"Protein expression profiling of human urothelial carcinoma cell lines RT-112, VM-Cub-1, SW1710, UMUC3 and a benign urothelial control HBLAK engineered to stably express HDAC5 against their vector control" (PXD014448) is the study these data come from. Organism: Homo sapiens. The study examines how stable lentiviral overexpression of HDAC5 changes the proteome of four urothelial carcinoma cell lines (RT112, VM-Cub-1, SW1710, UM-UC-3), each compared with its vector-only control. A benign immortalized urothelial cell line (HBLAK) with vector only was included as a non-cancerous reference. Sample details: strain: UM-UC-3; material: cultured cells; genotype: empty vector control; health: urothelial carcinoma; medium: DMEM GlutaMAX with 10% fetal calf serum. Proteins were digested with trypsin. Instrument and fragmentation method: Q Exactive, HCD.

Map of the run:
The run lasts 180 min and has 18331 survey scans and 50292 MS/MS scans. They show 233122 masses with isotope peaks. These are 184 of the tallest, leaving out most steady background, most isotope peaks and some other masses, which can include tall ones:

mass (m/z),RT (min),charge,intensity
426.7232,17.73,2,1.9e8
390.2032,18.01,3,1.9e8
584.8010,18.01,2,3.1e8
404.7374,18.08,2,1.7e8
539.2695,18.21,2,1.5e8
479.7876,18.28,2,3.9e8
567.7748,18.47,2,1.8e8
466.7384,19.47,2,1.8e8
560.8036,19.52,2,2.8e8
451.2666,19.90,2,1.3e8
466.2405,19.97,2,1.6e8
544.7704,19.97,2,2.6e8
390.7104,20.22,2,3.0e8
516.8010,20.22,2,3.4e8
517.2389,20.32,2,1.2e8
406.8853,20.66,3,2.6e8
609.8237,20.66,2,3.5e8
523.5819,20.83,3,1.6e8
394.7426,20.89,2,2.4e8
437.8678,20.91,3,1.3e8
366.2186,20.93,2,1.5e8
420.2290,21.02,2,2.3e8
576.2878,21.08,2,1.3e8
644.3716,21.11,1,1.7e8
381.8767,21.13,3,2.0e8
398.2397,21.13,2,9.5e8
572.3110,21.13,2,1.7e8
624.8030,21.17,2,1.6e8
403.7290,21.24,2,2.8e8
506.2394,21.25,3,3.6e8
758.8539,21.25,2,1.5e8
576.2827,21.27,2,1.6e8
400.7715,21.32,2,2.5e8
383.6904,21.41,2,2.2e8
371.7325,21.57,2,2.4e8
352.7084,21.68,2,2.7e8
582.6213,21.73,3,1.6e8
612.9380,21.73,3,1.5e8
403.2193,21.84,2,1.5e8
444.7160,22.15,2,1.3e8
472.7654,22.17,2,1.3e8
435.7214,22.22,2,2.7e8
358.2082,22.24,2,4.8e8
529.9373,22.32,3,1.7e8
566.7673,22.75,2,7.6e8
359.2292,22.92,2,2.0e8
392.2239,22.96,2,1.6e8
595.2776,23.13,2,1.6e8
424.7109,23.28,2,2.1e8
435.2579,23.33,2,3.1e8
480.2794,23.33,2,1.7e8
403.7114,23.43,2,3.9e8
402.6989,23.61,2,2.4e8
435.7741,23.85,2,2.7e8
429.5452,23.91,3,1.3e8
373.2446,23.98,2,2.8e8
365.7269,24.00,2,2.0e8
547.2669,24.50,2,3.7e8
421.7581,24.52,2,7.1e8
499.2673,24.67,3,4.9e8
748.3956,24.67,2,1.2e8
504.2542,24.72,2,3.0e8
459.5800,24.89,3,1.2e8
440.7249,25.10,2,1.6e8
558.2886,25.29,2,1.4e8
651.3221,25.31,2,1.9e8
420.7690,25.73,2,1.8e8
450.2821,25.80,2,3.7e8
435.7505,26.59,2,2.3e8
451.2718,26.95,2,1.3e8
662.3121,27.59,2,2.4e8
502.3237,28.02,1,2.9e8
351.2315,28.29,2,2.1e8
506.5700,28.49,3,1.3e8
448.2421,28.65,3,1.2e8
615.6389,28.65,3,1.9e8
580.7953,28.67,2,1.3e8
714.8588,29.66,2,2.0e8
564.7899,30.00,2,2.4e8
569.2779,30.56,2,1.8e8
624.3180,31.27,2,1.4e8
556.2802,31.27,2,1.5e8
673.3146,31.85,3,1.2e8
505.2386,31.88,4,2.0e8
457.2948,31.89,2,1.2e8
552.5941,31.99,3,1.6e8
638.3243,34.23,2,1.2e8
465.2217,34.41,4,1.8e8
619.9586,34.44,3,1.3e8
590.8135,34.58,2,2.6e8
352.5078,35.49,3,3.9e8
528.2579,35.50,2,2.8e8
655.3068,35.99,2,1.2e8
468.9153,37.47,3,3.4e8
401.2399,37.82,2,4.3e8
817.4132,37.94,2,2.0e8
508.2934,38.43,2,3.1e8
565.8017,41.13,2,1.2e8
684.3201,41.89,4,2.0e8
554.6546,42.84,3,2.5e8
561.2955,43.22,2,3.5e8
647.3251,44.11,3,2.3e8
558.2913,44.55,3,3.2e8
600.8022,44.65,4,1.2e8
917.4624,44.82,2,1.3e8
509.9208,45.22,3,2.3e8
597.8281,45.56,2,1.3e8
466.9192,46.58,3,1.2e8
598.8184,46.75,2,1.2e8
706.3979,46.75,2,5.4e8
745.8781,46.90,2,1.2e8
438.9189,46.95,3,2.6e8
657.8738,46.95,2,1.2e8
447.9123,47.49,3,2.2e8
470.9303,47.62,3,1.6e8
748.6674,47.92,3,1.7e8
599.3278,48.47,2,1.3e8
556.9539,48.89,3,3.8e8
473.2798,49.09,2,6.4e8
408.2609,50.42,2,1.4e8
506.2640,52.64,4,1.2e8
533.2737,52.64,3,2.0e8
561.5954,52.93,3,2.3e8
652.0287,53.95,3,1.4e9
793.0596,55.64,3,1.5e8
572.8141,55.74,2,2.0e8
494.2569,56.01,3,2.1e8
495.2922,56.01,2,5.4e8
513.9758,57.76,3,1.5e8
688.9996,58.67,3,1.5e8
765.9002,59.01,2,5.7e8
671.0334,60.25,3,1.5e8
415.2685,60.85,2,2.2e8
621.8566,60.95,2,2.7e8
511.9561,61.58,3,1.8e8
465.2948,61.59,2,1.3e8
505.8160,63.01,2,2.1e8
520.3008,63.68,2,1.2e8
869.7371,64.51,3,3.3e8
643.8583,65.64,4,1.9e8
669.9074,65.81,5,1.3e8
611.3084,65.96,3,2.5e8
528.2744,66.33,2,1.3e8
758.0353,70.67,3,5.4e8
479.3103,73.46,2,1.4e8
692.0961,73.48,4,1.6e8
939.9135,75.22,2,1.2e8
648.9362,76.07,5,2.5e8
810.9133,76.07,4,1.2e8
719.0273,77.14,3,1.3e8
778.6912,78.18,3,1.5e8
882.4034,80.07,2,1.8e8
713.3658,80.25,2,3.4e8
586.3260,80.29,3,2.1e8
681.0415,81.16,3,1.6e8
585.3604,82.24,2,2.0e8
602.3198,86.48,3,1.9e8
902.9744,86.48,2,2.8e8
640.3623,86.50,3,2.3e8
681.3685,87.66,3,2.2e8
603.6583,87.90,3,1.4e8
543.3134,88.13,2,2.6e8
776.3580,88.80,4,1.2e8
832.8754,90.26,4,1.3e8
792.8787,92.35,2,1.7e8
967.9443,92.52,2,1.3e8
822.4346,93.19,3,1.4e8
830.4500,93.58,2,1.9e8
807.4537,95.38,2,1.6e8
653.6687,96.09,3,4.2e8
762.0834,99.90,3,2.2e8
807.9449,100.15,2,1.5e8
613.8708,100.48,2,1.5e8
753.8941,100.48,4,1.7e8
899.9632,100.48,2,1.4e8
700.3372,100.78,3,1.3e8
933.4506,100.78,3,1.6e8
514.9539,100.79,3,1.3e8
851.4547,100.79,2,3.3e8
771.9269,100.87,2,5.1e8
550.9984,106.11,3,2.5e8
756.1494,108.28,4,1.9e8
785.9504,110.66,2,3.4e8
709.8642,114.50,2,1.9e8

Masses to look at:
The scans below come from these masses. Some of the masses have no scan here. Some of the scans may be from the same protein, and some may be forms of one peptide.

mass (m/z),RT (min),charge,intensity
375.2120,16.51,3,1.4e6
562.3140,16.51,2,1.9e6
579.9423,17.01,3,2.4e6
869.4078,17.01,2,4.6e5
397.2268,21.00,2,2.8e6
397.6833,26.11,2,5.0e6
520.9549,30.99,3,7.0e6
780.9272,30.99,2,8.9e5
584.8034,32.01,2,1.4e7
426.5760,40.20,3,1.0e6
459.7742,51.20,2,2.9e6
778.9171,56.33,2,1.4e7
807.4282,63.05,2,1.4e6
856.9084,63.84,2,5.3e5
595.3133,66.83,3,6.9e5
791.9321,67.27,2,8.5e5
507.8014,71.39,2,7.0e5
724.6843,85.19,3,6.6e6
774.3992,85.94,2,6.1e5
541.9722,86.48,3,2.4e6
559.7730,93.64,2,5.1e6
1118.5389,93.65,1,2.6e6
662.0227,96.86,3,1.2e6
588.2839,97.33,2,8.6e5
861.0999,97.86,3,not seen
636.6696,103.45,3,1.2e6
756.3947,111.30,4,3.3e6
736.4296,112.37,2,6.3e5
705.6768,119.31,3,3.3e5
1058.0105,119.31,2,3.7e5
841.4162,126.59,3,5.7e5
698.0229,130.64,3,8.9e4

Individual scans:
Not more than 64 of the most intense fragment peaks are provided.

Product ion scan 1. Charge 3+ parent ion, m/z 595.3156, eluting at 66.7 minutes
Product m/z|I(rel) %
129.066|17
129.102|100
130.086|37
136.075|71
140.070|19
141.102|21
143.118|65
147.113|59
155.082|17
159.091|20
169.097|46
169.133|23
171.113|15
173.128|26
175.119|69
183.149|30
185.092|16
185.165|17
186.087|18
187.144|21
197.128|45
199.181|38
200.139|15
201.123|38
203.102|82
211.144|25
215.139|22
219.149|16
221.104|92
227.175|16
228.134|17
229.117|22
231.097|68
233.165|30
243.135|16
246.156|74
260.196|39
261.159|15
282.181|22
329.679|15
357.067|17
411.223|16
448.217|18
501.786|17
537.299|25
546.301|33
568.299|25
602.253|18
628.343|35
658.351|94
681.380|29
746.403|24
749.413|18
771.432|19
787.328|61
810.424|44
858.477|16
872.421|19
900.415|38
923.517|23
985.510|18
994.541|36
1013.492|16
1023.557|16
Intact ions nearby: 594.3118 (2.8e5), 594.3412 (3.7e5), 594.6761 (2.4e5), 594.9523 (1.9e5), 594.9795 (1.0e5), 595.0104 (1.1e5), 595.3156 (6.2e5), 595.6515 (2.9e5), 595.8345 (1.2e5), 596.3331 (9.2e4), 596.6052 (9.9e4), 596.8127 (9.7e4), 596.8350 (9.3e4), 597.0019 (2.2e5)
Candidates, best first:
1) [Carbamidomethyl]-RDDGTGQLLLPLSDAR (confidence 55%)
2) RD[Carbamidomethyl]DGTGQLLLPLSDAR (confidence 10%)
3) RDD[Carbamidomethyl]GTGQLLLPLSDAR (confidence 10%)
Source protein: Plectin (PLEC, Q15149), if the peptide is right
Fragment assignments for the first candidate: 175.119 y1; 246.156 y2; 448.217 y4; 658.351 y6; 329.679 y6^2; 771.432 y7; 602.253 b5; 787.328 b7; 900.415 b8; 1013.492 b9; 872.421 a8; 985.510 a9

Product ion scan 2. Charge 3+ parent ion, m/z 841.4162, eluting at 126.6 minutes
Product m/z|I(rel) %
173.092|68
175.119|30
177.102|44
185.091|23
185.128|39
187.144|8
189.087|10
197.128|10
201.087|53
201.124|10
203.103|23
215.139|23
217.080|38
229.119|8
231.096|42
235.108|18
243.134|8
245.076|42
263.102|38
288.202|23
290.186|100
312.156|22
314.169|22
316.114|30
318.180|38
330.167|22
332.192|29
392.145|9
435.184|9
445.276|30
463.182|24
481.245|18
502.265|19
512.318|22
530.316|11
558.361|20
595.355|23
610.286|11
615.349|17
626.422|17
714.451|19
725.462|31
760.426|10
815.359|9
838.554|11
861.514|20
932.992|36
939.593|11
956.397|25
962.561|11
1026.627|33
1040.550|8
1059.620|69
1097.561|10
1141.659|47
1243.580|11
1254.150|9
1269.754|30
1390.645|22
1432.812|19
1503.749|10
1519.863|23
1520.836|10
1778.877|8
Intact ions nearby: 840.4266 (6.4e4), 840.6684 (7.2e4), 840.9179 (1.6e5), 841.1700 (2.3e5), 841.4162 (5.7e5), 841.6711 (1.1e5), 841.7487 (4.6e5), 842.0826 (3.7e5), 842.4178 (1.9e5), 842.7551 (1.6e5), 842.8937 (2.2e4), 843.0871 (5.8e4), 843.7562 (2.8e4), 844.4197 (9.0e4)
Candidates, best first:
1) [Carbamidomethyl]-FIYEGSSDFSC[Carbamidomethyl]LPTFGVIIGQK (confidence 70%)
Source protein: Peroxisomal multifunctional enzyme type 2 (HSD17B4, P51659), if the peptide is right
Fragment assignments: 332.192 y3; 445.276 y4; 558.361 y5; 714.451 y7; 861.514 y8; 962.561 y9; 1059.620 y10; 530.316 y10^2; 318.180 b2; 481.245 b3; 610.286 b4; 956.397 b8; 177.102 a1; 290.186 a2; 502.265 int. PTFGV; 615.349 int. PTFGVI

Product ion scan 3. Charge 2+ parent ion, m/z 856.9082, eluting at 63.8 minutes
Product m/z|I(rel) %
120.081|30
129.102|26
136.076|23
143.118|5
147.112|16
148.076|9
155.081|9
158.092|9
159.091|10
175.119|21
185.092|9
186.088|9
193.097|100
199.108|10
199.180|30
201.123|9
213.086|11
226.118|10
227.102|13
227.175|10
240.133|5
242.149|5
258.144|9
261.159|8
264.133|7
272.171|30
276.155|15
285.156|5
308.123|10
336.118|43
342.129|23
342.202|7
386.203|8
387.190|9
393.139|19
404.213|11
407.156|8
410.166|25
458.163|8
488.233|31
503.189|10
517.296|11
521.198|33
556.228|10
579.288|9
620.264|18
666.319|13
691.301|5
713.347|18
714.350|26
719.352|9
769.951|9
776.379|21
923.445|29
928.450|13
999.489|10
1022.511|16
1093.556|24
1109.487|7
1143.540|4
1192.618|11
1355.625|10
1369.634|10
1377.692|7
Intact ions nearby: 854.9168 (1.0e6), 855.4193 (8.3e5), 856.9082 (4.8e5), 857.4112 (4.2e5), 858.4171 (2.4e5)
Candidates, best first:
1) [Carbamidomethyl]-YDGQVAVFGSDLQEK (confidence 70%)
Source protein: Ubiquitin-like modifier-activating enzyme 1 (UBA1, P22314), if the peptide is right
Fragment assignments: 147.112 y1; 276.155 y2; 404.213 y3; 517.296 y4; 719.352 y6; 776.379 y7; 923.445 y8; 1022.511 y9; 1093.556 y10; 1192.618 y11; 1377.692 y13; 336.118 b2; 393.139 b3; 521.198 b4; 620.264 b5; 691.301 b6; 129.102 y1-18; 258.144 y2-18; 386.203 y3-18; 387.190 y3-17; 503.189 b4-18; 193.097 a1; 308.123 a2; 158.092 int. GQ-28; 186.088 int. GQ; 242.149 int. LQ; 285.156 int. GQV; 407.156 int. FGSD; 120.081 imm F; 136.076 imm Y

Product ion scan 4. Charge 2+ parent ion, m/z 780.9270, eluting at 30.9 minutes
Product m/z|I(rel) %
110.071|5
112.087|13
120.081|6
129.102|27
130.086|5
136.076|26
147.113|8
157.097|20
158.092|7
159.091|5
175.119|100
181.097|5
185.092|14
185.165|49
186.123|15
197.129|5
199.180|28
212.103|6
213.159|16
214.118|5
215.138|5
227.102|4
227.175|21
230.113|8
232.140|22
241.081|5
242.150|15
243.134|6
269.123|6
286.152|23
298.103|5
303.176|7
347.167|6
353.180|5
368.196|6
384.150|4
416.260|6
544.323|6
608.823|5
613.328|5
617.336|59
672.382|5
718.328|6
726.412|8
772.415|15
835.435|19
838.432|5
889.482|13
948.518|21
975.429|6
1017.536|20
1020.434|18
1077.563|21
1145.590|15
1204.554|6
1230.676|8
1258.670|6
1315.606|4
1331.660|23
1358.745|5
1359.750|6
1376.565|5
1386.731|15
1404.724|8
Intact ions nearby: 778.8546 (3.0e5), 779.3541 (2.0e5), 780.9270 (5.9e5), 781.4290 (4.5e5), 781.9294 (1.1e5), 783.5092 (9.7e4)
Candidates, best first:
1) VIDRELYQQLQR (confidence 99%)
Source protein: Plectin (PLEC, Q15149)
Fragment assignments: 175.119 y1; 303.176 y2; 416.260 y3; 544.323 y4; 672.382 y5; 835.435 y6; 948.518 y7; 1077.563 y8; 617.336 y9^2; 213.159 b2; 613.328 b5; 726.412 b6; 889.482 b7; 1017.536 b8; 1145.590 b9; 1258.670 b10; 1386.731 b11; 158.092 y1-17; 286.152 y2-17; 608.823 y9-17^2; 1331.660 y10-17; 185.165 a2; 1230.676 a10; 1358.745 a11; 772.415 p-17^2; 215.138 int. EL-28; 242.150 int. QL; 243.134 int. EL; 112.087 imm R-17; 136.076 imm Y; 1359.750 a11 13C

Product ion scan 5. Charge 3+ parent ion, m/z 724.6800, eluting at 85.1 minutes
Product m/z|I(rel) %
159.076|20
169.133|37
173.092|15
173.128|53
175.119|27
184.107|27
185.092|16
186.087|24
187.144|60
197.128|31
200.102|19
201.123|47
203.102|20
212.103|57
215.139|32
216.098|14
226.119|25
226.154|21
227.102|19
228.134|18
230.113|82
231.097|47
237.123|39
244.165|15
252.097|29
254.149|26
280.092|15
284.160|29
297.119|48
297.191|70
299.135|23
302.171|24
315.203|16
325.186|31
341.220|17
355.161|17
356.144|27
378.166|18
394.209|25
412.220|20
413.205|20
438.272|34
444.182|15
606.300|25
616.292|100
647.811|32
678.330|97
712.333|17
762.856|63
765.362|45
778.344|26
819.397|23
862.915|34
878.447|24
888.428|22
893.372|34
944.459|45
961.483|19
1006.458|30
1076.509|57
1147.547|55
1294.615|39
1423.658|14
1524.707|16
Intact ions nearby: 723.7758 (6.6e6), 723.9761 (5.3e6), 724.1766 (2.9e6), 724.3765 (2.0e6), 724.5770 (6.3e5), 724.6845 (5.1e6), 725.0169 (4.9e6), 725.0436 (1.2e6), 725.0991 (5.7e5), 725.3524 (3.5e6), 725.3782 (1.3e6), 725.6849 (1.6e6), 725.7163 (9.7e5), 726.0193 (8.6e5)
Candidates, best first:
1) AGTLSITEFADM[Carbamidomethyl]LSGNAGGFR (confidence 30%)
2) AGTLSITE[Carbamidomethyl]FADMLSGNAGGFR (confidence 5%)
Source protein: Plectin (PLEC, Q15149), if the peptide is right
Fragment assignments for the first candidate: 175.119 y1; 678.330 y7; 765.362 y8; 878.447 y9; 230.113 b3; 212.103 b3-18; 325.186 b4-18; 412.220 b5-18; 186.087 int. AGG; 284.160 int. TLS-18; 302.171 int. TLS; 378.166 int. TEF

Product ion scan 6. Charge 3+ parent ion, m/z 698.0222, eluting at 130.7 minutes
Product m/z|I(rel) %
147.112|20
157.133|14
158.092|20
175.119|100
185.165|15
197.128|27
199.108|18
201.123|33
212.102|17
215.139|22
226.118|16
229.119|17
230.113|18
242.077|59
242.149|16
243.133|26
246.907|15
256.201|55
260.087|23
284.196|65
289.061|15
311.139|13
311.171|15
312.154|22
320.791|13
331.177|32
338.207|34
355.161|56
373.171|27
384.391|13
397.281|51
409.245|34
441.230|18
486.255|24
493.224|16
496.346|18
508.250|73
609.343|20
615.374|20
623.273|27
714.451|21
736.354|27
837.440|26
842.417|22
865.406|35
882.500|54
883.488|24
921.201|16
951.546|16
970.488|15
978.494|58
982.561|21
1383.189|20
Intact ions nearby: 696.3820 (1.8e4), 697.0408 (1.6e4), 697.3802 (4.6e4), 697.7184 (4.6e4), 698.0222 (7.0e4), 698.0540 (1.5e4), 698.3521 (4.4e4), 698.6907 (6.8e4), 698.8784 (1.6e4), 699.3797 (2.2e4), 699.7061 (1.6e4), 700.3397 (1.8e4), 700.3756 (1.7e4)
Candidates, best first:
1) [Carbamidomethyl]-DSLIQSLATQLELDGFER (confidence 70%)
Source protein: DNA repair protein RAD50 (RAD50, Q92878), if the peptide is right
Fragment assignments: 175.119 y1; 226.118 y3^2; 508.250 y4; 623.273 y5; 736.354 y6; 865.406 y7; 978.494 y8; 260.087 b2; 373.171 b3; 486.255 b4; 158.092 y1-17; 242.077 b2-18; 355.161 b3-18

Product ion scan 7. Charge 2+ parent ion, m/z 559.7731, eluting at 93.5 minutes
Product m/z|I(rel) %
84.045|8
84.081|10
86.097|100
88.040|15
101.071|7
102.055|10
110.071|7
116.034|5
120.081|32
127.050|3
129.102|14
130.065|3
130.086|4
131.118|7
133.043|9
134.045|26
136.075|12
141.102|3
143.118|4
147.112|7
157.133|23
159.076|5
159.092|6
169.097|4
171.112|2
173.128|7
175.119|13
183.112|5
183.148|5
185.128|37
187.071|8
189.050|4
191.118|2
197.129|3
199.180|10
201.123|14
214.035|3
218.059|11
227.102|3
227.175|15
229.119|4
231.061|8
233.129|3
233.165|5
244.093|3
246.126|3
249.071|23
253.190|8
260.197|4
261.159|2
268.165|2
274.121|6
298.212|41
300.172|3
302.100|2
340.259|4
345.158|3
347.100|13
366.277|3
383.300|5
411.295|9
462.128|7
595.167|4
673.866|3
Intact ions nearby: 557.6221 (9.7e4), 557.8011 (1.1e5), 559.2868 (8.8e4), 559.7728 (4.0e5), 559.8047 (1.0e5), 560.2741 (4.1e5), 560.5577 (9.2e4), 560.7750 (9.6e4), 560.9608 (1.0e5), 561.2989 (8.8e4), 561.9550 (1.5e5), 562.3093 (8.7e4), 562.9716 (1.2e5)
Candidates, best first:
1) ALLLLC[Carbamidomethyl]GEDD (confidence 98%)
Source protein: Annexin A5 (ANXA5, P08758)
Fragment assignments: 134.045 y1; 249.071 y2; 595.167 y5; 185.128 b2; 298.212 b3; 411.295 b4; 116.034 y1-18; 231.061 y2-18; 157.133 a2; 383.300 a4; 159.076 int. GE-28; 187.071 int. GE; 199.180 int. LL-28; 218.059 int. C[Carbamidomethyl]G; 227.175 int. LL; 246.126 int. LC[Carbamidomethyl]-28; 274.121 int. LC[Carbamidomethyl]; 302.100 int. GED; 340.259 int. LLL; 347.100 int. C[Carbamidomethyl]GE; 462.128 int. C[Carbamidomethyl]GED; 84.045 imm E-18; 86.097 imm L/I; 88.040 imm D; 102.055 imm E; 133.043 imm C(cam)

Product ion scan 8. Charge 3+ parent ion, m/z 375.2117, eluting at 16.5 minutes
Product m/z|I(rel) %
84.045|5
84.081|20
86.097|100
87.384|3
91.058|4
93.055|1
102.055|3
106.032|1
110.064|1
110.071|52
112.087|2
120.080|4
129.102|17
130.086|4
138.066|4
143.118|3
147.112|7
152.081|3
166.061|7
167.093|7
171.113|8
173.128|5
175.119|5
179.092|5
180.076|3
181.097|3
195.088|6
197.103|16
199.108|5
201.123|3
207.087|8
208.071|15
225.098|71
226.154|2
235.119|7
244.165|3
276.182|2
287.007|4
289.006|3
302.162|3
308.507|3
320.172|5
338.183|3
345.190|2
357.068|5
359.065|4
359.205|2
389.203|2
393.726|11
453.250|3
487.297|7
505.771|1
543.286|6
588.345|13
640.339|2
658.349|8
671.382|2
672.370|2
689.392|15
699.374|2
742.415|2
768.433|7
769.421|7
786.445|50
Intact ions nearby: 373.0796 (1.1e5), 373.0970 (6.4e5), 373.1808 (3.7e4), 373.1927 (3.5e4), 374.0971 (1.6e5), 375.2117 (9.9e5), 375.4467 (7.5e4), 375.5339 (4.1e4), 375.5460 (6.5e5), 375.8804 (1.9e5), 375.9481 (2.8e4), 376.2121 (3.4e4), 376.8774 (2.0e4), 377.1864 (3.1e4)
Candidates, best first:
1) LSHPTTSRPK (confidence 99%)
Source protein: SH3 domain-containing kinase-binding protein 1 (SH3KBP1, Q96B97)
Fragment assignments: 147.112 y1; 244.165 y2; 487.297 y4; 588.345 y5; 689.392 y6; 786.445 y7; 393.726 y7^2; 308.507 y8^3; 505.771 y9^2; 201.123 b2; 338.183 b3; 129.102 y1-18; 130.086 y1-17; 226.154 y2-18; 671.382 y6-18; 672.370 y6-17; 768.433 y7-18; 769.421 y7-17; 453.250 y8-18^2; 320.172 b3-18; 173.128 a2; 171.113 int. PT-28; 181.097 int. PT-18; 197.103 int. SH-28; 199.108 int. PT; 207.087 int. SH-18; 225.098 int. SH; 235.119 int. HP; 345.190 int. TSR; 543.286 int. PTTSR; 640.339 int. PTTSRP; 84.081 imm K-17; 86.097 imm L/I; 110.071 imm H; 112.087 imm R-17

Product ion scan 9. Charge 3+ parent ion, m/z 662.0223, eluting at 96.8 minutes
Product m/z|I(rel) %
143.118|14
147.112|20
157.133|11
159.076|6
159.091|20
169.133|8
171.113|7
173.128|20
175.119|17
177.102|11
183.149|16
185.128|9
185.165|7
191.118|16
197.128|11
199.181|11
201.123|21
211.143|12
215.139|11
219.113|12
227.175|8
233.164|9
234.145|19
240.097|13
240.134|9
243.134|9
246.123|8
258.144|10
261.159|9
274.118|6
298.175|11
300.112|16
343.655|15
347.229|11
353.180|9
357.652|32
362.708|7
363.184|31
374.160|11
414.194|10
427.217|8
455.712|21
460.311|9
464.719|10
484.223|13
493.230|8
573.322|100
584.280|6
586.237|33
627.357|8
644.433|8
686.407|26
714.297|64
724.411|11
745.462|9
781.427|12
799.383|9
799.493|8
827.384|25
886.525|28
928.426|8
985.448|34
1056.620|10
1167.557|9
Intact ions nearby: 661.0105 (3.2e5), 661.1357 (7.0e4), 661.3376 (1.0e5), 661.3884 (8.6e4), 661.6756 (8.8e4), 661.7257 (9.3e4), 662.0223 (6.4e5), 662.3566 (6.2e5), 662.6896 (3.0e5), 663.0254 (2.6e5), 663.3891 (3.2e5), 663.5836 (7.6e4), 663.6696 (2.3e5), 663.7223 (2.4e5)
Candidates, best first:
1) [Carbamidomethyl]-C[Carbamidomethyl]RPDQLTGLSLLPLSEK (confidence 75%)
Source protein: Plectin (PLEC, Q15149), if the peptide is right
Fragment assignments: 147.112 y1; 363.184 y3; 573.322 y5; 686.407 y6; 799.493 y7; 886.525 y8; 1056.620 y10; 374.160 b2; 586.237 b4; 714.297 b5; 357.652 b5^2; 827.384 b6; 414.194 b6^2; 928.426 b7; 464.719 b7^2; 985.448 b8; 493.230 b8^2; 258.144 y2-18; 455.712 b7-18^2; 484.223 b8-18^2; 1167.557 b10-18; 584.280 b10-18^2; 799.383 a6; 143.118 int. GL-28; 159.076 int. TG; 171.113 int. GL; 173.128 int. LS-28; 183.149 int. LP-28; 197.128 int. LT-18; 199.181 int. LL-28; 201.123 int. LS; 211.143 int. LP; 215.139 int. LT; 227.175 int. LL; 298.175 int. PLS; 427.217 int. PLSE

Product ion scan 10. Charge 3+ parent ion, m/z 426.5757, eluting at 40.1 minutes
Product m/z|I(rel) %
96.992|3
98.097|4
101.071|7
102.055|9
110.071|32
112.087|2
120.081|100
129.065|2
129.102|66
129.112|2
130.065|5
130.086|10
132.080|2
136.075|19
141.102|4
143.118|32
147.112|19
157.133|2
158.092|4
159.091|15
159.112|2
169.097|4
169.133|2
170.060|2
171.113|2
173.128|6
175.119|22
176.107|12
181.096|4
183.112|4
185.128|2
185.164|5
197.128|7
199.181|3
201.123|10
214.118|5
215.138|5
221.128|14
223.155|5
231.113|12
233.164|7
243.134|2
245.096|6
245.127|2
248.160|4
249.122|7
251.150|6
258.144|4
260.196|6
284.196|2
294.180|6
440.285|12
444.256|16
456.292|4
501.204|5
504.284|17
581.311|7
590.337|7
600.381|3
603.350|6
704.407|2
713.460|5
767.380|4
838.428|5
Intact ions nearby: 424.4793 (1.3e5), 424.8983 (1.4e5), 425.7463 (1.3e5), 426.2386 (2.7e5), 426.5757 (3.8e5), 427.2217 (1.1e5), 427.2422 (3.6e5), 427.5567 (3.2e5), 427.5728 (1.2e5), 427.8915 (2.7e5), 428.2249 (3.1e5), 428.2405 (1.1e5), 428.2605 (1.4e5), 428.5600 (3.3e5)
Candidates, best first:
1) [Carbamidomethyl]-VGIIAWHPTAR (confidence 70%)
Source protein: Coronin-1B (CORO1B, Q9BR76), if the peptide is right
Fragment assignments: 175.119 y1; 444.256 y4; 581.311 y5; 838.428 y7; 214.118 b2; 440.285 b4; 158.092 y1-17; 129.102 a1; 284.196 int. GII; 110.071 imm H; 112.087 imm R-17; 129.112 imm R; 159.091 imm W

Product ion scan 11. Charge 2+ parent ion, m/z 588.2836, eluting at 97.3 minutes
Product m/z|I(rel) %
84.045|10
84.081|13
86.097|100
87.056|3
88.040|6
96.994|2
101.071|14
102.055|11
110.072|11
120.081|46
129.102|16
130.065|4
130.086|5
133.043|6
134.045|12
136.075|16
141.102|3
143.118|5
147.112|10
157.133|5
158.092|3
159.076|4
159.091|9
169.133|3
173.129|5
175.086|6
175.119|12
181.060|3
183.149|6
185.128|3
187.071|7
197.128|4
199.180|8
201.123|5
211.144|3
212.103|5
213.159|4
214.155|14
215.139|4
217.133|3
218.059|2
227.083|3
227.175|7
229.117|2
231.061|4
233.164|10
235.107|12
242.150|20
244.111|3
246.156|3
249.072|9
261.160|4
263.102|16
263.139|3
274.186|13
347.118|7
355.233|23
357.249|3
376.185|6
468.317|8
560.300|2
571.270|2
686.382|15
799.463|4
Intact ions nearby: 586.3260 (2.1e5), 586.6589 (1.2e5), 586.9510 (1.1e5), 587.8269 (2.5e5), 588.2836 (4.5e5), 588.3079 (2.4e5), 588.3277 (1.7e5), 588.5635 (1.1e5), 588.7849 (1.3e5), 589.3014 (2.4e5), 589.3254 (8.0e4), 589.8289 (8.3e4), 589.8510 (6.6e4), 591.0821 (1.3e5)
Compared with scan 7, the neutral mass is about 57.02 Da heavier. Shared peaks include scan 7's y1 and y2. Shifted by that mass: scan 7's b2 to 242.150, b3 to 355.233, b4 to 468.317.
Candidates, best first:
1) [Carbamidomethyl]-ALLLLC[Carbamidomethyl]GEDD (confidence 60%)
Source protein: Annexin A5 (ANXA5, P08758), if the peptide is right
Fragment assignments: 134.045 y1; 249.072 y2; 242.150 b2; 355.233 b3; 468.317 b4; 231.061 y2-18; 101.071 a1; 214.155 a2; 84.045 imm E-18; 86.097 imm L/I; 88.040 imm D; 102.055 imm E; 133.043 imm C(cam)

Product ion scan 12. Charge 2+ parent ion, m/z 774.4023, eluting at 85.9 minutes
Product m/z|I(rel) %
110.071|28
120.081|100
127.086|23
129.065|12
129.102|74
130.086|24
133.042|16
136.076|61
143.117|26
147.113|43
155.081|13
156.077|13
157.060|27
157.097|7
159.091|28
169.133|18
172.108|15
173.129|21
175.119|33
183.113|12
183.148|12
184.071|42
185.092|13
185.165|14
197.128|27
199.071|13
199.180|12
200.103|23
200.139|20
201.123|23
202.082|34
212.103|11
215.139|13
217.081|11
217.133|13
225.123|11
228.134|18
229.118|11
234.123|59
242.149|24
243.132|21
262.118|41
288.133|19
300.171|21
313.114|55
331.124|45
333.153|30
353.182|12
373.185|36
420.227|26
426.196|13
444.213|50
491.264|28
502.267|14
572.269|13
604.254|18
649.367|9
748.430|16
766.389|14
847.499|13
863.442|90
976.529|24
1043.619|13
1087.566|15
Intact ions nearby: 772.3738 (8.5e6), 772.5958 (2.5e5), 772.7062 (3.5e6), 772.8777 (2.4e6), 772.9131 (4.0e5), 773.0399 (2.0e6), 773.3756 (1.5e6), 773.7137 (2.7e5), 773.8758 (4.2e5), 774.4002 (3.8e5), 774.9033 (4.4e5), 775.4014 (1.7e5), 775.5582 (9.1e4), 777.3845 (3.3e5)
Candidates, best first:
1) [Carbamidomethyl]-GSELQLPFQAC[Carbamidomethyl]LK (confidence 75%)
Source protein: Pre-mRNA-processing-splicing factor 8 (PRPF8, Q6P2Q9), if the peptide is right
Fragment assignments: 147.113 y1; 420.227 y3; 491.264 y4; 766.389 y6; 863.442 y7; 976.529 y8; 202.082 b2; 331.124 b3; 444.213 b4; 572.269 b5; 129.102 y1-18; 130.086 y1-17; 1087.566 y9-17; 184.071 b2-18; 313.114 b3-18; 426.196 b4-18; 373.185 int. PFQ; 604.254 int. PFQAC[Carbamidomethyl]; 120.081 imm F; 133.042 imm C(cam)

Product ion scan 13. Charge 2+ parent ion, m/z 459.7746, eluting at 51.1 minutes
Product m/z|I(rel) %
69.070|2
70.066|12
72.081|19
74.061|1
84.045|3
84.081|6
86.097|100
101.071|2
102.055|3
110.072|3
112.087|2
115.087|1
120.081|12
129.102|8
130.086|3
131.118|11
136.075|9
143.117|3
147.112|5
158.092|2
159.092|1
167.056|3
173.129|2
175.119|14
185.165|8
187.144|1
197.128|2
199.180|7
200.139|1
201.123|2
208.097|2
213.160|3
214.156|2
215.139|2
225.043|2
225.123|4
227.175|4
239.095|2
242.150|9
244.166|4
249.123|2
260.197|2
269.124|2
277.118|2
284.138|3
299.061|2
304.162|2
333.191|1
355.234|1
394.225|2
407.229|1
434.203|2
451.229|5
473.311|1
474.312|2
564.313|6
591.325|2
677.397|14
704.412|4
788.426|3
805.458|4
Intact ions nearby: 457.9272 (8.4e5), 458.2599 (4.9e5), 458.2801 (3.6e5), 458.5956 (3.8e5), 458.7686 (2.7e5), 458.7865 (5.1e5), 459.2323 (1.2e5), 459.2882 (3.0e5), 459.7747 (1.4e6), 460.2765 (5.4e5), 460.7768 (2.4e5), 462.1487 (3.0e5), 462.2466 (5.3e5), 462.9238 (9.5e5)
Candidates, best first:
1) IQLIFER (confidence 99%)
Source protein: Spliceosome associated factor 3, U4/U6 recycling protein (SART3, Q15020)
Fragment assignments: 175.119 y1; 304.162 y2; 451.229 y3; 564.313 y4; 677.397 y5; 805.458 y6; 242.150 b2; 355.234 b3; 158.092 y1-17; 434.203 y3-17; 788.426 y6-17; 394.225 y6-18^2; 225.123 b2-17; 214.156 a2; 199.180 int. LI-28; 227.175 int. LI; 249.123 int. FE-28; 277.118 int. FE; 84.045 imm E-18; 86.097 imm L/I; 101.071 imm Q; 102.055 imm E; 112.087 imm R-17; 120.081 imm F

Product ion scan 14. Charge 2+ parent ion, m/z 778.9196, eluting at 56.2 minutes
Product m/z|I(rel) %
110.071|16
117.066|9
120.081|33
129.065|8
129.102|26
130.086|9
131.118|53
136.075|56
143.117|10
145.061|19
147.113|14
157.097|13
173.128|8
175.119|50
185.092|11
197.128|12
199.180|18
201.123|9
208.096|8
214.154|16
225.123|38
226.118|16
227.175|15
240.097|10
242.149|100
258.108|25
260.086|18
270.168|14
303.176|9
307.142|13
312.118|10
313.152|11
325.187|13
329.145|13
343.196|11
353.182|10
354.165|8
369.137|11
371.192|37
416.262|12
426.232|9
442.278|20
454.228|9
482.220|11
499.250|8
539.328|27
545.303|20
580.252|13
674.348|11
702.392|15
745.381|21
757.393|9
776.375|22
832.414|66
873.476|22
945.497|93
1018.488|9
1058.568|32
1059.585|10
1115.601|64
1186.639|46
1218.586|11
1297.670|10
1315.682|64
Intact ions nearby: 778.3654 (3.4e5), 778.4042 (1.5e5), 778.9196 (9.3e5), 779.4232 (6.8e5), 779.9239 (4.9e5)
Candidates, best first:
1) LQEAGILSAEELQR (confidence 99%)
Source protein: Plectin (PLEC, Q15149)
Fragment assignments: 175.119 y1; 303.176 y2; 416.262 y3; 545.303 y4; 674.348 y5; 745.381 y6; 832.414 y7; 945.497 y8; 1115.601 y10; 1186.639 y11; 1315.682 y12; 242.149 b2; 371.192 b3; 499.250 b5; 1297.670 y12-18; 225.123 b2-17; 353.182 b3-18; 354.165 b3-17; 482.220 b5-17; 214.154 a2; 343.196 a3; 129.065 int. AG; 173.128 int. LS-28; 199.180 int. IL-28; 201.123 int. LS; 227.175 int. IL; 240.097 int. QE-18; 258.108 int. QE; 329.145 int. QEA

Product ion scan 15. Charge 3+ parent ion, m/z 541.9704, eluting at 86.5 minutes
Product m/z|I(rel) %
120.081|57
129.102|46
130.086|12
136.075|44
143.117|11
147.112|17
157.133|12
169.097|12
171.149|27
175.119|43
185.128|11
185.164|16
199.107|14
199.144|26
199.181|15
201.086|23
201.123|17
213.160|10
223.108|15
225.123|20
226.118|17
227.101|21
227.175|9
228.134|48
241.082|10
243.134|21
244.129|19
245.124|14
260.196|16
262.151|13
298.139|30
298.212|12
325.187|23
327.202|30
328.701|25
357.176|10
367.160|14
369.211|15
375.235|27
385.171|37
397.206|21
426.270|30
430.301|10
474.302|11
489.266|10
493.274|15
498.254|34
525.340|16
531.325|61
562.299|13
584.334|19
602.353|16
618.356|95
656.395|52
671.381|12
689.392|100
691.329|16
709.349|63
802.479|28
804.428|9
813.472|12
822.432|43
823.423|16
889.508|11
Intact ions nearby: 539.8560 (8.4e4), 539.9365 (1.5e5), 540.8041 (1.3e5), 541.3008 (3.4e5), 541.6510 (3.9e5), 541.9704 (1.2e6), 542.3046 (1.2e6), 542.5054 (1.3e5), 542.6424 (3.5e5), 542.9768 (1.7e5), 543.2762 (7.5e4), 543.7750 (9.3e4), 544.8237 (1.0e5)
Candidates, best first:
1) [Carbamidomethyl]-APVPASELLASGVLSR (confidence 70%)
Source protein: Plectin (PLEC, Q15149), if the peptide is right
Fragment assignments: 175.119 y1; 262.151 y2; 375.235 y3; 474.302 y4; 531.325 y5; 618.356 y6; 689.392 y7; 802.479 y8; 226.118 b2; 325.187 b3; 493.274 b5; 709.349 b7; 822.432 b8; 245.124 y2-17; 671.381 y7-18; 562.299 b6-18; 804.428 b8-18; 244.129 int. SGV; 298.212 int. LLA; 385.171 int. PASE; 498.254 int. PASEL

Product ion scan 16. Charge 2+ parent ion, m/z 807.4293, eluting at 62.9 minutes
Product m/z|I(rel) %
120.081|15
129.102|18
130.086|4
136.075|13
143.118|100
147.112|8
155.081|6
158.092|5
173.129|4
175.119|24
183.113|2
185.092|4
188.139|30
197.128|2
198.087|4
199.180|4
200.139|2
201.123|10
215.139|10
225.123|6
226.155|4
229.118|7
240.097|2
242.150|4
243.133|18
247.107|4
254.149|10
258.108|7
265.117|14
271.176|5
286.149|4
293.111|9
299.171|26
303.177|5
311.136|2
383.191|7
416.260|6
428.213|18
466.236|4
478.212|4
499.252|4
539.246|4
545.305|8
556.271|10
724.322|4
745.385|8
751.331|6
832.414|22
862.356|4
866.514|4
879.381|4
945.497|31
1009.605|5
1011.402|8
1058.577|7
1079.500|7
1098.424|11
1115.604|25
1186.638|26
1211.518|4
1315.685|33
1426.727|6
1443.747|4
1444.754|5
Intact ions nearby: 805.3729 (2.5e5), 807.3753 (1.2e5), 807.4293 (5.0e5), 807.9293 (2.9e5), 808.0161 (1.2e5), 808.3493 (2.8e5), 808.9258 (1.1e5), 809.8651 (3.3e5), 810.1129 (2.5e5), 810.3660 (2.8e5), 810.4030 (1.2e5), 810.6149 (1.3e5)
Relative to scan 14, the neutral mass is about 57.02 Da heavier. Shared peaks include scan 14's y3, y4, y6, y7, y8, y10, y11 and y12. Moved by the same mass: that scan's b2 to 299.171, b3 to 428.213, b5 to 556.271.
Candidates, best first:
1) [Carbamidomethyl]-LQEAGILSAEELQR (confidence 85%)
Source protein: Plectin (PLEC, Q15149)
Fragment assignments: 175.119 y1; 303.177 y2; 416.260 y3; 545.305 y4; 745.385 y6; 832.414 y7; 945.497 y8; 1058.577 y9; 1115.604 y10; 1186.638 y11; 1315.685 y12; 1443.747 y13; 299.171 b2; 428.213 b3; 499.252 b4; 556.271 b5; 158.092 y1-17; 286.149 y2-17; 1426.727 y13-17; 539.246 b5-17; 143.118 a1; 271.176 a2; 173.129 int. LS-28; 183.113 int. LS-18; 201.123 int. LS; 215.139 int. EL-28; 225.123 int. EL-18; 240.097 int. QE-18; 242.150 int. LQ; 243.133 int. EL; 258.108 int. QE; 1444.754 y13 13C

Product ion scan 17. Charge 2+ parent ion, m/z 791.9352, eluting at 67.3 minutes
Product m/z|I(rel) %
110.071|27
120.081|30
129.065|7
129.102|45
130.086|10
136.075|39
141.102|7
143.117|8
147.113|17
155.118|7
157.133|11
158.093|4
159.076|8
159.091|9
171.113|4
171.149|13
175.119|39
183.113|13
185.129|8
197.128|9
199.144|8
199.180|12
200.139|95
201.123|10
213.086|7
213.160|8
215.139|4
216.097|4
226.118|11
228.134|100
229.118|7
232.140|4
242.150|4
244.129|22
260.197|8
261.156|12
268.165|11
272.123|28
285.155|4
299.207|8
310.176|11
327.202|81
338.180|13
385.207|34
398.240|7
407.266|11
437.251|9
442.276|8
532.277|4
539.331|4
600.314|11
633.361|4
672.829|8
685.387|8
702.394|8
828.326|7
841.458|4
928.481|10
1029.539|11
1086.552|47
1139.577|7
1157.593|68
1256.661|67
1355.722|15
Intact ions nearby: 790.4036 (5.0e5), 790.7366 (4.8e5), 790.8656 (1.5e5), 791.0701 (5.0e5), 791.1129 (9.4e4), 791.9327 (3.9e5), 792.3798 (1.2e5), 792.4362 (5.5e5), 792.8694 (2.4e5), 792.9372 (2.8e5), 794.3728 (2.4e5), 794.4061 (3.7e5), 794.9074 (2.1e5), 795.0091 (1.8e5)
Candidates, best first:
1) NLVVAGTSQLYVYR (confidence 99%)
Source protein: Cleavage and polyadenylation specificity factor subunit 1 (CPSF1, Q10570)
Fragment assignments: 175.119 y1; 338.180 y2; 437.251 y3; 600.314 y4; 841.458 y6; 928.481 y7; 1029.539 y8; 1086.552 y9; 1157.593 y10; 1256.661 y11; 1355.722 y12; 228.134 b2; 327.202 b3; 158.093 y1-17; 1139.577 y10-18; 310.176 b3-17; 200.139 a2; 299.207 a3; 129.065 int. AG; 143.117 int. VA-28; 159.076 int. GT; 171.113 int. VA; 171.149 int. VV-28; 199.144 int. VV; 213.160 int. LV; 216.097 int. SQ; 242.150 int. QL; 136.075 imm Y

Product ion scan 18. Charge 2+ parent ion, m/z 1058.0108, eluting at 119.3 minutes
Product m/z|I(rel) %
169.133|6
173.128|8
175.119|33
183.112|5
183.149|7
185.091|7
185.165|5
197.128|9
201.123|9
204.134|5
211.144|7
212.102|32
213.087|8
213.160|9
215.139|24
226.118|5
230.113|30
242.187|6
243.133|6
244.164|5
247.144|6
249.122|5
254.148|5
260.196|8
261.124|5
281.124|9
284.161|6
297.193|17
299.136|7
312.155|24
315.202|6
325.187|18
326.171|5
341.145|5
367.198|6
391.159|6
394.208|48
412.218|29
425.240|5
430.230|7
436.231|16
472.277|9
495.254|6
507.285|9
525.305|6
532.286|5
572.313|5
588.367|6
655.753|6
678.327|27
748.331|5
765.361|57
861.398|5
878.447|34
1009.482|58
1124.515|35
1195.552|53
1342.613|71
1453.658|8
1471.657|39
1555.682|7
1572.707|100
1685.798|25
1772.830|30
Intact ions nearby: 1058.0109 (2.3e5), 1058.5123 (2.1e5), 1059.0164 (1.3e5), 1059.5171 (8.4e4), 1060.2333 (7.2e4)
Candidates, best first:
1) AGTLSITEFADMLSGNAGGFR (confidence 99%)
Source protein: Plectin (PLEC, Q15149)
Fragment assignments: 175.119 y1; 436.231 y4; 678.327 y7; 765.361 y8; 878.447 y9; 1009.482 y10; 1124.515 y11; 1195.552 y12; 1342.613 y13; 1471.657 y14; 1572.707 y15; 1685.798 y16; 1772.830 y17; 230.113 b3; 430.230 b5; 748.331 y8-17; 1453.658 y14-18; 1555.682 y15-17; 212.102 b3-18; 325.187 b4-18; 412.218 b5-18; 525.305 b6-18; 173.128 int. LS-28; 183.112 int. LS-18; 197.128 int. TL-18; 201.123 int. LS; 215.139 int. TL

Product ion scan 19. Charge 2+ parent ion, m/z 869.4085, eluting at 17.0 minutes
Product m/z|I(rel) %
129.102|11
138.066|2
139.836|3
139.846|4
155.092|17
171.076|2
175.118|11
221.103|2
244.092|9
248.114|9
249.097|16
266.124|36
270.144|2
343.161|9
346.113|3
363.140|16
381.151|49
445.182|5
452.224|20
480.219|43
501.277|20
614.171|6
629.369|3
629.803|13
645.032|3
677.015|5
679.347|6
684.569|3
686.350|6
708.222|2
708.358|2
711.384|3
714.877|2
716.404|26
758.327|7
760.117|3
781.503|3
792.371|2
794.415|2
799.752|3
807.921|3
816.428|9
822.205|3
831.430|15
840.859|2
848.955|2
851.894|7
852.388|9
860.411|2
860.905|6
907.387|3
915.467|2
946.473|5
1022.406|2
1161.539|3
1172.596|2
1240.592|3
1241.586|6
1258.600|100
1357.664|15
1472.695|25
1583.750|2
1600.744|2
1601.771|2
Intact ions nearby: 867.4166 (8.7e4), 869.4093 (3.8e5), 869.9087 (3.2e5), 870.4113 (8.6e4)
Candidates, best first:
1) HQDVPSQDDSKPTQR (confidence 99%)
Source protein: L-aminoadipate-semialdehyde dehydrogenase-phosphopantetheinyl transferase (AASDHPPT, Q9NRN7)
Fragment assignments: 175.118 y1; 501.277 y4; 629.369 y5; 716.404 y6; 831.430 y7; 1161.539 y10; 1258.600 y11; 629.803 y11^2; 1357.664 y12; 1472.695 y13; 1600.744 y14; 266.124 b2; 381.151 b3; 480.219 b4; 907.387 b8; 1022.406 b9; 1240.592 y11-18; 248.114 b2-18; 249.097 b2-17; 363.140 b3-18; 452.224 a4; 860.411 p-18^2; 244.092 int. QD; 343.161 int. QDV

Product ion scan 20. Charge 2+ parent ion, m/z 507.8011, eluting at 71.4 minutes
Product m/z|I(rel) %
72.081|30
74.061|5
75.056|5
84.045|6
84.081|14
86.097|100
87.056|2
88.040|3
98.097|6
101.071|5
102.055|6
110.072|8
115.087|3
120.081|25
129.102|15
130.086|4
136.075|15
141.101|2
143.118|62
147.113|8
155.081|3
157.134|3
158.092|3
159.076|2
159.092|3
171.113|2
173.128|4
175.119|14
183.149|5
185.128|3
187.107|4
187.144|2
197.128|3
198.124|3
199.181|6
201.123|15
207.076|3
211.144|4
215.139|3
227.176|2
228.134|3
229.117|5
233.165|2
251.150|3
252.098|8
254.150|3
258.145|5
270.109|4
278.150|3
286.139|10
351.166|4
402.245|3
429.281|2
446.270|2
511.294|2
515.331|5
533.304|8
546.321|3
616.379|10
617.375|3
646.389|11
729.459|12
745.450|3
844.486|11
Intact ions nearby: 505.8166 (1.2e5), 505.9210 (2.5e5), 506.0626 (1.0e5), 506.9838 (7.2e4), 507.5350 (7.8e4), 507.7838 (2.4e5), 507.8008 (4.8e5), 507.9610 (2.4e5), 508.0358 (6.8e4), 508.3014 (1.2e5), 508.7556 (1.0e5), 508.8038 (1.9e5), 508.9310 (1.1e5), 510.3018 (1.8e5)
Candidates, best first:
1) [Carbamidomethyl]-IDLTLLNR (confidence 85%)
Source protein: Pre-mRNA-processing-splicing factor 8 (PRPF8, Q6P2Q9)
Fragment assignments: 175.119 y1; 402.245 y3; 515.331 y4; 616.379 y5; 729.459 y6; 844.486 y7; 171.113 b1; 286.139 b2; 158.092 y1-17; 143.118 a1; 258.145 a2; 187.144 int. LT-28; 197.128 int. LT-18; 199.181 int. LL-28; 201.123 int. DL-28; 215.139 int. LT; 227.176 int. LL; 228.134 int. LN; 229.117 int. DL; 74.061 imm T; 86.097 imm L/I; 87.056 imm N; 88.040 imm D

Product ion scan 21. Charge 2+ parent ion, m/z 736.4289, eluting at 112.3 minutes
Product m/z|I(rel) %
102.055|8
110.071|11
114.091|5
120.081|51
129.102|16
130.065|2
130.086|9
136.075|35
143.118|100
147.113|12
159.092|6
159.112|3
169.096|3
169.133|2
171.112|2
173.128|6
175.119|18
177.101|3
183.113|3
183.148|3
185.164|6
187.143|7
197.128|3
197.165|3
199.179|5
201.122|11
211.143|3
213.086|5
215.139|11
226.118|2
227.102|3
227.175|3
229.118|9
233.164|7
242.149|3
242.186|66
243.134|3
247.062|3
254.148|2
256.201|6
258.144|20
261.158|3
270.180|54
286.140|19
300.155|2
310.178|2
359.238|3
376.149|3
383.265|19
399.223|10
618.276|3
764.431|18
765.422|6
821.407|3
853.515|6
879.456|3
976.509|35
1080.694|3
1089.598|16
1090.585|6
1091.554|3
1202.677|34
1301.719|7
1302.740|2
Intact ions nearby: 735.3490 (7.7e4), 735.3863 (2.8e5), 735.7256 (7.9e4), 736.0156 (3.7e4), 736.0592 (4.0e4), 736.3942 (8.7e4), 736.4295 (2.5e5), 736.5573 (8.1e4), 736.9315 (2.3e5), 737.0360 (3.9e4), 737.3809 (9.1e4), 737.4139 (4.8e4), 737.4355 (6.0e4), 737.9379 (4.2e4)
Candidates, best first:
1) [Carbamidomethyl]-IVILPDYLEIAR (confidence 85%)
Source protein: Ubiquitin carboxyl-terminal hydrolase 5 (USP5, P45974)
Fragment assignments: 175.119 y1; 359.238 y3; 764.431 y6; 879.456 y7; 976.509 y8; 1089.598 y9; 1202.677 y10; 171.112 b1; 270.180 b2; 383.265 b3; 143.118 a1; 242.186 a2; 183.148 int. LP-28; 199.179 int. IL-28; 211.143 int. LP; 213.086 int. PD; 215.139 int. LE-28; 227.175 int. IL; 243.134 int. LE; 376.149 int. PDY; 618.276 int. PDYLE; 102.055 imm E; 136.075 imm Y

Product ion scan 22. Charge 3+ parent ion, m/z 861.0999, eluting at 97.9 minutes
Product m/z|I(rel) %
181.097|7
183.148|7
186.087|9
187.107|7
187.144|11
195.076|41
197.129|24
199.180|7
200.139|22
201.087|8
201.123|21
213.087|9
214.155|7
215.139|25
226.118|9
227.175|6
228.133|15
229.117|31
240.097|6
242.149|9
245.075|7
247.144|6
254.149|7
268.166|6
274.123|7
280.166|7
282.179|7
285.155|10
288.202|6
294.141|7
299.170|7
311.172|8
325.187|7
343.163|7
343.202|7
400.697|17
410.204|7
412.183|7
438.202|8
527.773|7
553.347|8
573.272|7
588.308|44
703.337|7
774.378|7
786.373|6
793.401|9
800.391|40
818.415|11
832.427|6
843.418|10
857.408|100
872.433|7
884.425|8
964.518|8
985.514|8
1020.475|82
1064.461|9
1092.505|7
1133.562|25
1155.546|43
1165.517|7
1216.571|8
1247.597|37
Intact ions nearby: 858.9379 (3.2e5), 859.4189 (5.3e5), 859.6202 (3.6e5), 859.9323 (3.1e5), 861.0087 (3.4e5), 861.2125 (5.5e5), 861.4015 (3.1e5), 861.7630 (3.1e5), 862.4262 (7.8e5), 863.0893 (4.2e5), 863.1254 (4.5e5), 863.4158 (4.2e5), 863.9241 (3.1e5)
Candidates, best first: none found

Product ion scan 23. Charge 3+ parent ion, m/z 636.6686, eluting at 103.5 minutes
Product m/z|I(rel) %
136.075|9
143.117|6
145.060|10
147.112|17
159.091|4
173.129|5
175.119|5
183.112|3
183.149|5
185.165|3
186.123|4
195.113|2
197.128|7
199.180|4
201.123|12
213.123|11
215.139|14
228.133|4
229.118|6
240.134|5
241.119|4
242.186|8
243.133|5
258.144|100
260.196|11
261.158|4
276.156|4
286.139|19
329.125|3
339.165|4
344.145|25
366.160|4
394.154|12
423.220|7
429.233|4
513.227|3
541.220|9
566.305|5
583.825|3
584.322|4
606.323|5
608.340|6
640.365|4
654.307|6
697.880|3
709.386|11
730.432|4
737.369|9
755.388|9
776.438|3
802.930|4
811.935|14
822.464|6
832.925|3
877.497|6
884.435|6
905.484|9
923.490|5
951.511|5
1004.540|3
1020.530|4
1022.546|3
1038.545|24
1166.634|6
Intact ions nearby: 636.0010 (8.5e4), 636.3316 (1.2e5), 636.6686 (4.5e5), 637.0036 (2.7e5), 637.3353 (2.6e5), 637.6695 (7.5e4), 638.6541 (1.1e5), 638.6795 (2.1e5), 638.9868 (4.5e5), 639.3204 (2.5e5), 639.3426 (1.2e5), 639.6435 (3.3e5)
Candidates, best first:
1) [Carbamidomethyl]-DLLDDLKSELTGKFEK (confidence 70%)
Source protein: Annexin A5 (ANXA5, P08758), if the peptide is right
Fragment assignments: 147.112 y1; 276.156 y2; 423.220 y3; 608.340 y5; 709.386 y6; 822.464 y7; 951.511 y8; 1038.545 y9; 1166.634 y10; 583.825 y10^2; 640.365 y11^2; 697.880 y12^2; 755.388 y13^2; 811.935 y14^2; 286.139 b2; 1020.530 y9-18; 802.930 y14-18^2; 145.060 a1; 258.144 a2; 186.123 int. GK; 197.128 int. LT-18; 201.123 int. LD-28; 215.139 int. LT; 229.118 int. LD; 242.186 int. LK; 243.133 int. EL; 344.145 int. LDD; 584.322 y10^2 13C

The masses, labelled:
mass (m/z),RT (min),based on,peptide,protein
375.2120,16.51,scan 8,LSHPTTSRPK,SH3KBP1
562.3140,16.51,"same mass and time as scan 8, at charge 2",LSHPTTSRPK,SH3KBP1
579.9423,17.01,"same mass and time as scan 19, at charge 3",HQDVPSQDDSKPTQR,AASDHPPT
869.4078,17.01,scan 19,HQDVPSQDDSKPTQR,AASDHPPT
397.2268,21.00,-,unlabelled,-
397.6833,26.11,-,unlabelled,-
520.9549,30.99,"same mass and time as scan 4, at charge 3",VIDRELYQQLQR,PLEC
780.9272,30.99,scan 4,VIDRELYQQLQR,PLEC
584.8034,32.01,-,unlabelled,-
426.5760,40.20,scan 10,[Carbamidomethyl]-VGIIAWHPTAR (uncertain),"CORO1B, if the peptide is right"
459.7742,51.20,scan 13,IQLIFER,SART3
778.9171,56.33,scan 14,LQEAGILSAEELQR,PLEC
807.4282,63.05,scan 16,[Carbamidomethyl]-LQEAGILSAEELQR,PLEC
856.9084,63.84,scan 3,[Carbamidomethyl]-YDGQVAVFGSDLQEK (uncertain),"UBA1, if the peptide is right"
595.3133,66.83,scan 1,[Carbamidomethyl]-RDDGTGQLLLPLSDAR (uncertain),"PLEC, if the peptide is right"
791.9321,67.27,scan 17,NLVVAGTSQLYVYR,CPSF1
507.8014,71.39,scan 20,[Carbamidomethyl]-IDLTLLNR,PRPF8
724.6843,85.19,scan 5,AGTLSITEFADM[Carbamidomethyl]LSGNAGGFR (only a guess),"PLEC, if the peptide is right"
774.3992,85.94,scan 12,[Carbamidomethyl]-GSELQLPFQAC[Carbamidomethyl]LK (uncertain),"PRPF8, if the peptide is right"
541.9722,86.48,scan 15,[Carbamidomethyl]-APVPASELLASGVLSR (uncertain),"PLEC, if the peptide is right"
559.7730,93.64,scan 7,ALLLLC[Carbamidomethyl]GEDD,ANXA5
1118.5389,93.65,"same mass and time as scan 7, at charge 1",ALLLLC[Carbamidomethyl]GEDD,ANXA5
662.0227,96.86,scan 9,[Carbamidomethyl]-C[Carbamidomethyl]RPDQLTGLSLLPLSEK (uncertain),"PLEC, if the peptide is right"
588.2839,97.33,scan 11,[Carbamidomethyl]-ALLLLC[Carbamidomethyl]GEDD (uncertain),"ANXA5, if the peptide is right"
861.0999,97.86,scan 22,unlabelled,-
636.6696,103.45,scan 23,[Carbamidomethyl]-DLLDDLKSELTGKFEK (uncertain),"ANXA5, if the peptide is right"
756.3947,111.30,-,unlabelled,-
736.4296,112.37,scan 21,[Carbamidomethyl]-IVILPDYLEIAR,USP5
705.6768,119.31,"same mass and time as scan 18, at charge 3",AGTLSITEFADMLSGNAGGFR,PLEC
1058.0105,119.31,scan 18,AGTLSITEFADMLSGNAGGFR,PLEC
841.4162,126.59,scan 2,[Carbamidomethyl]-FIYEGSSDFSC[Carbamidomethyl]LPTFGVIIGQK (uncertain),"HSD17B4, if the peptide is right"
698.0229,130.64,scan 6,[Carbamidomethyl]-DSLIQSLATQLELDGFER (uncertain),"RAD50, if the peptide is right"

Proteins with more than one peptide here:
- Scans 4, 14, 16 and 18: 3 peptides of Plectin (PLEC, Q15149). These scans cover residues 2795-2808, 3128-3139 and 4361-4381 of its 4684 residues. Scans 1, 5, 9 and 15 may belong here too.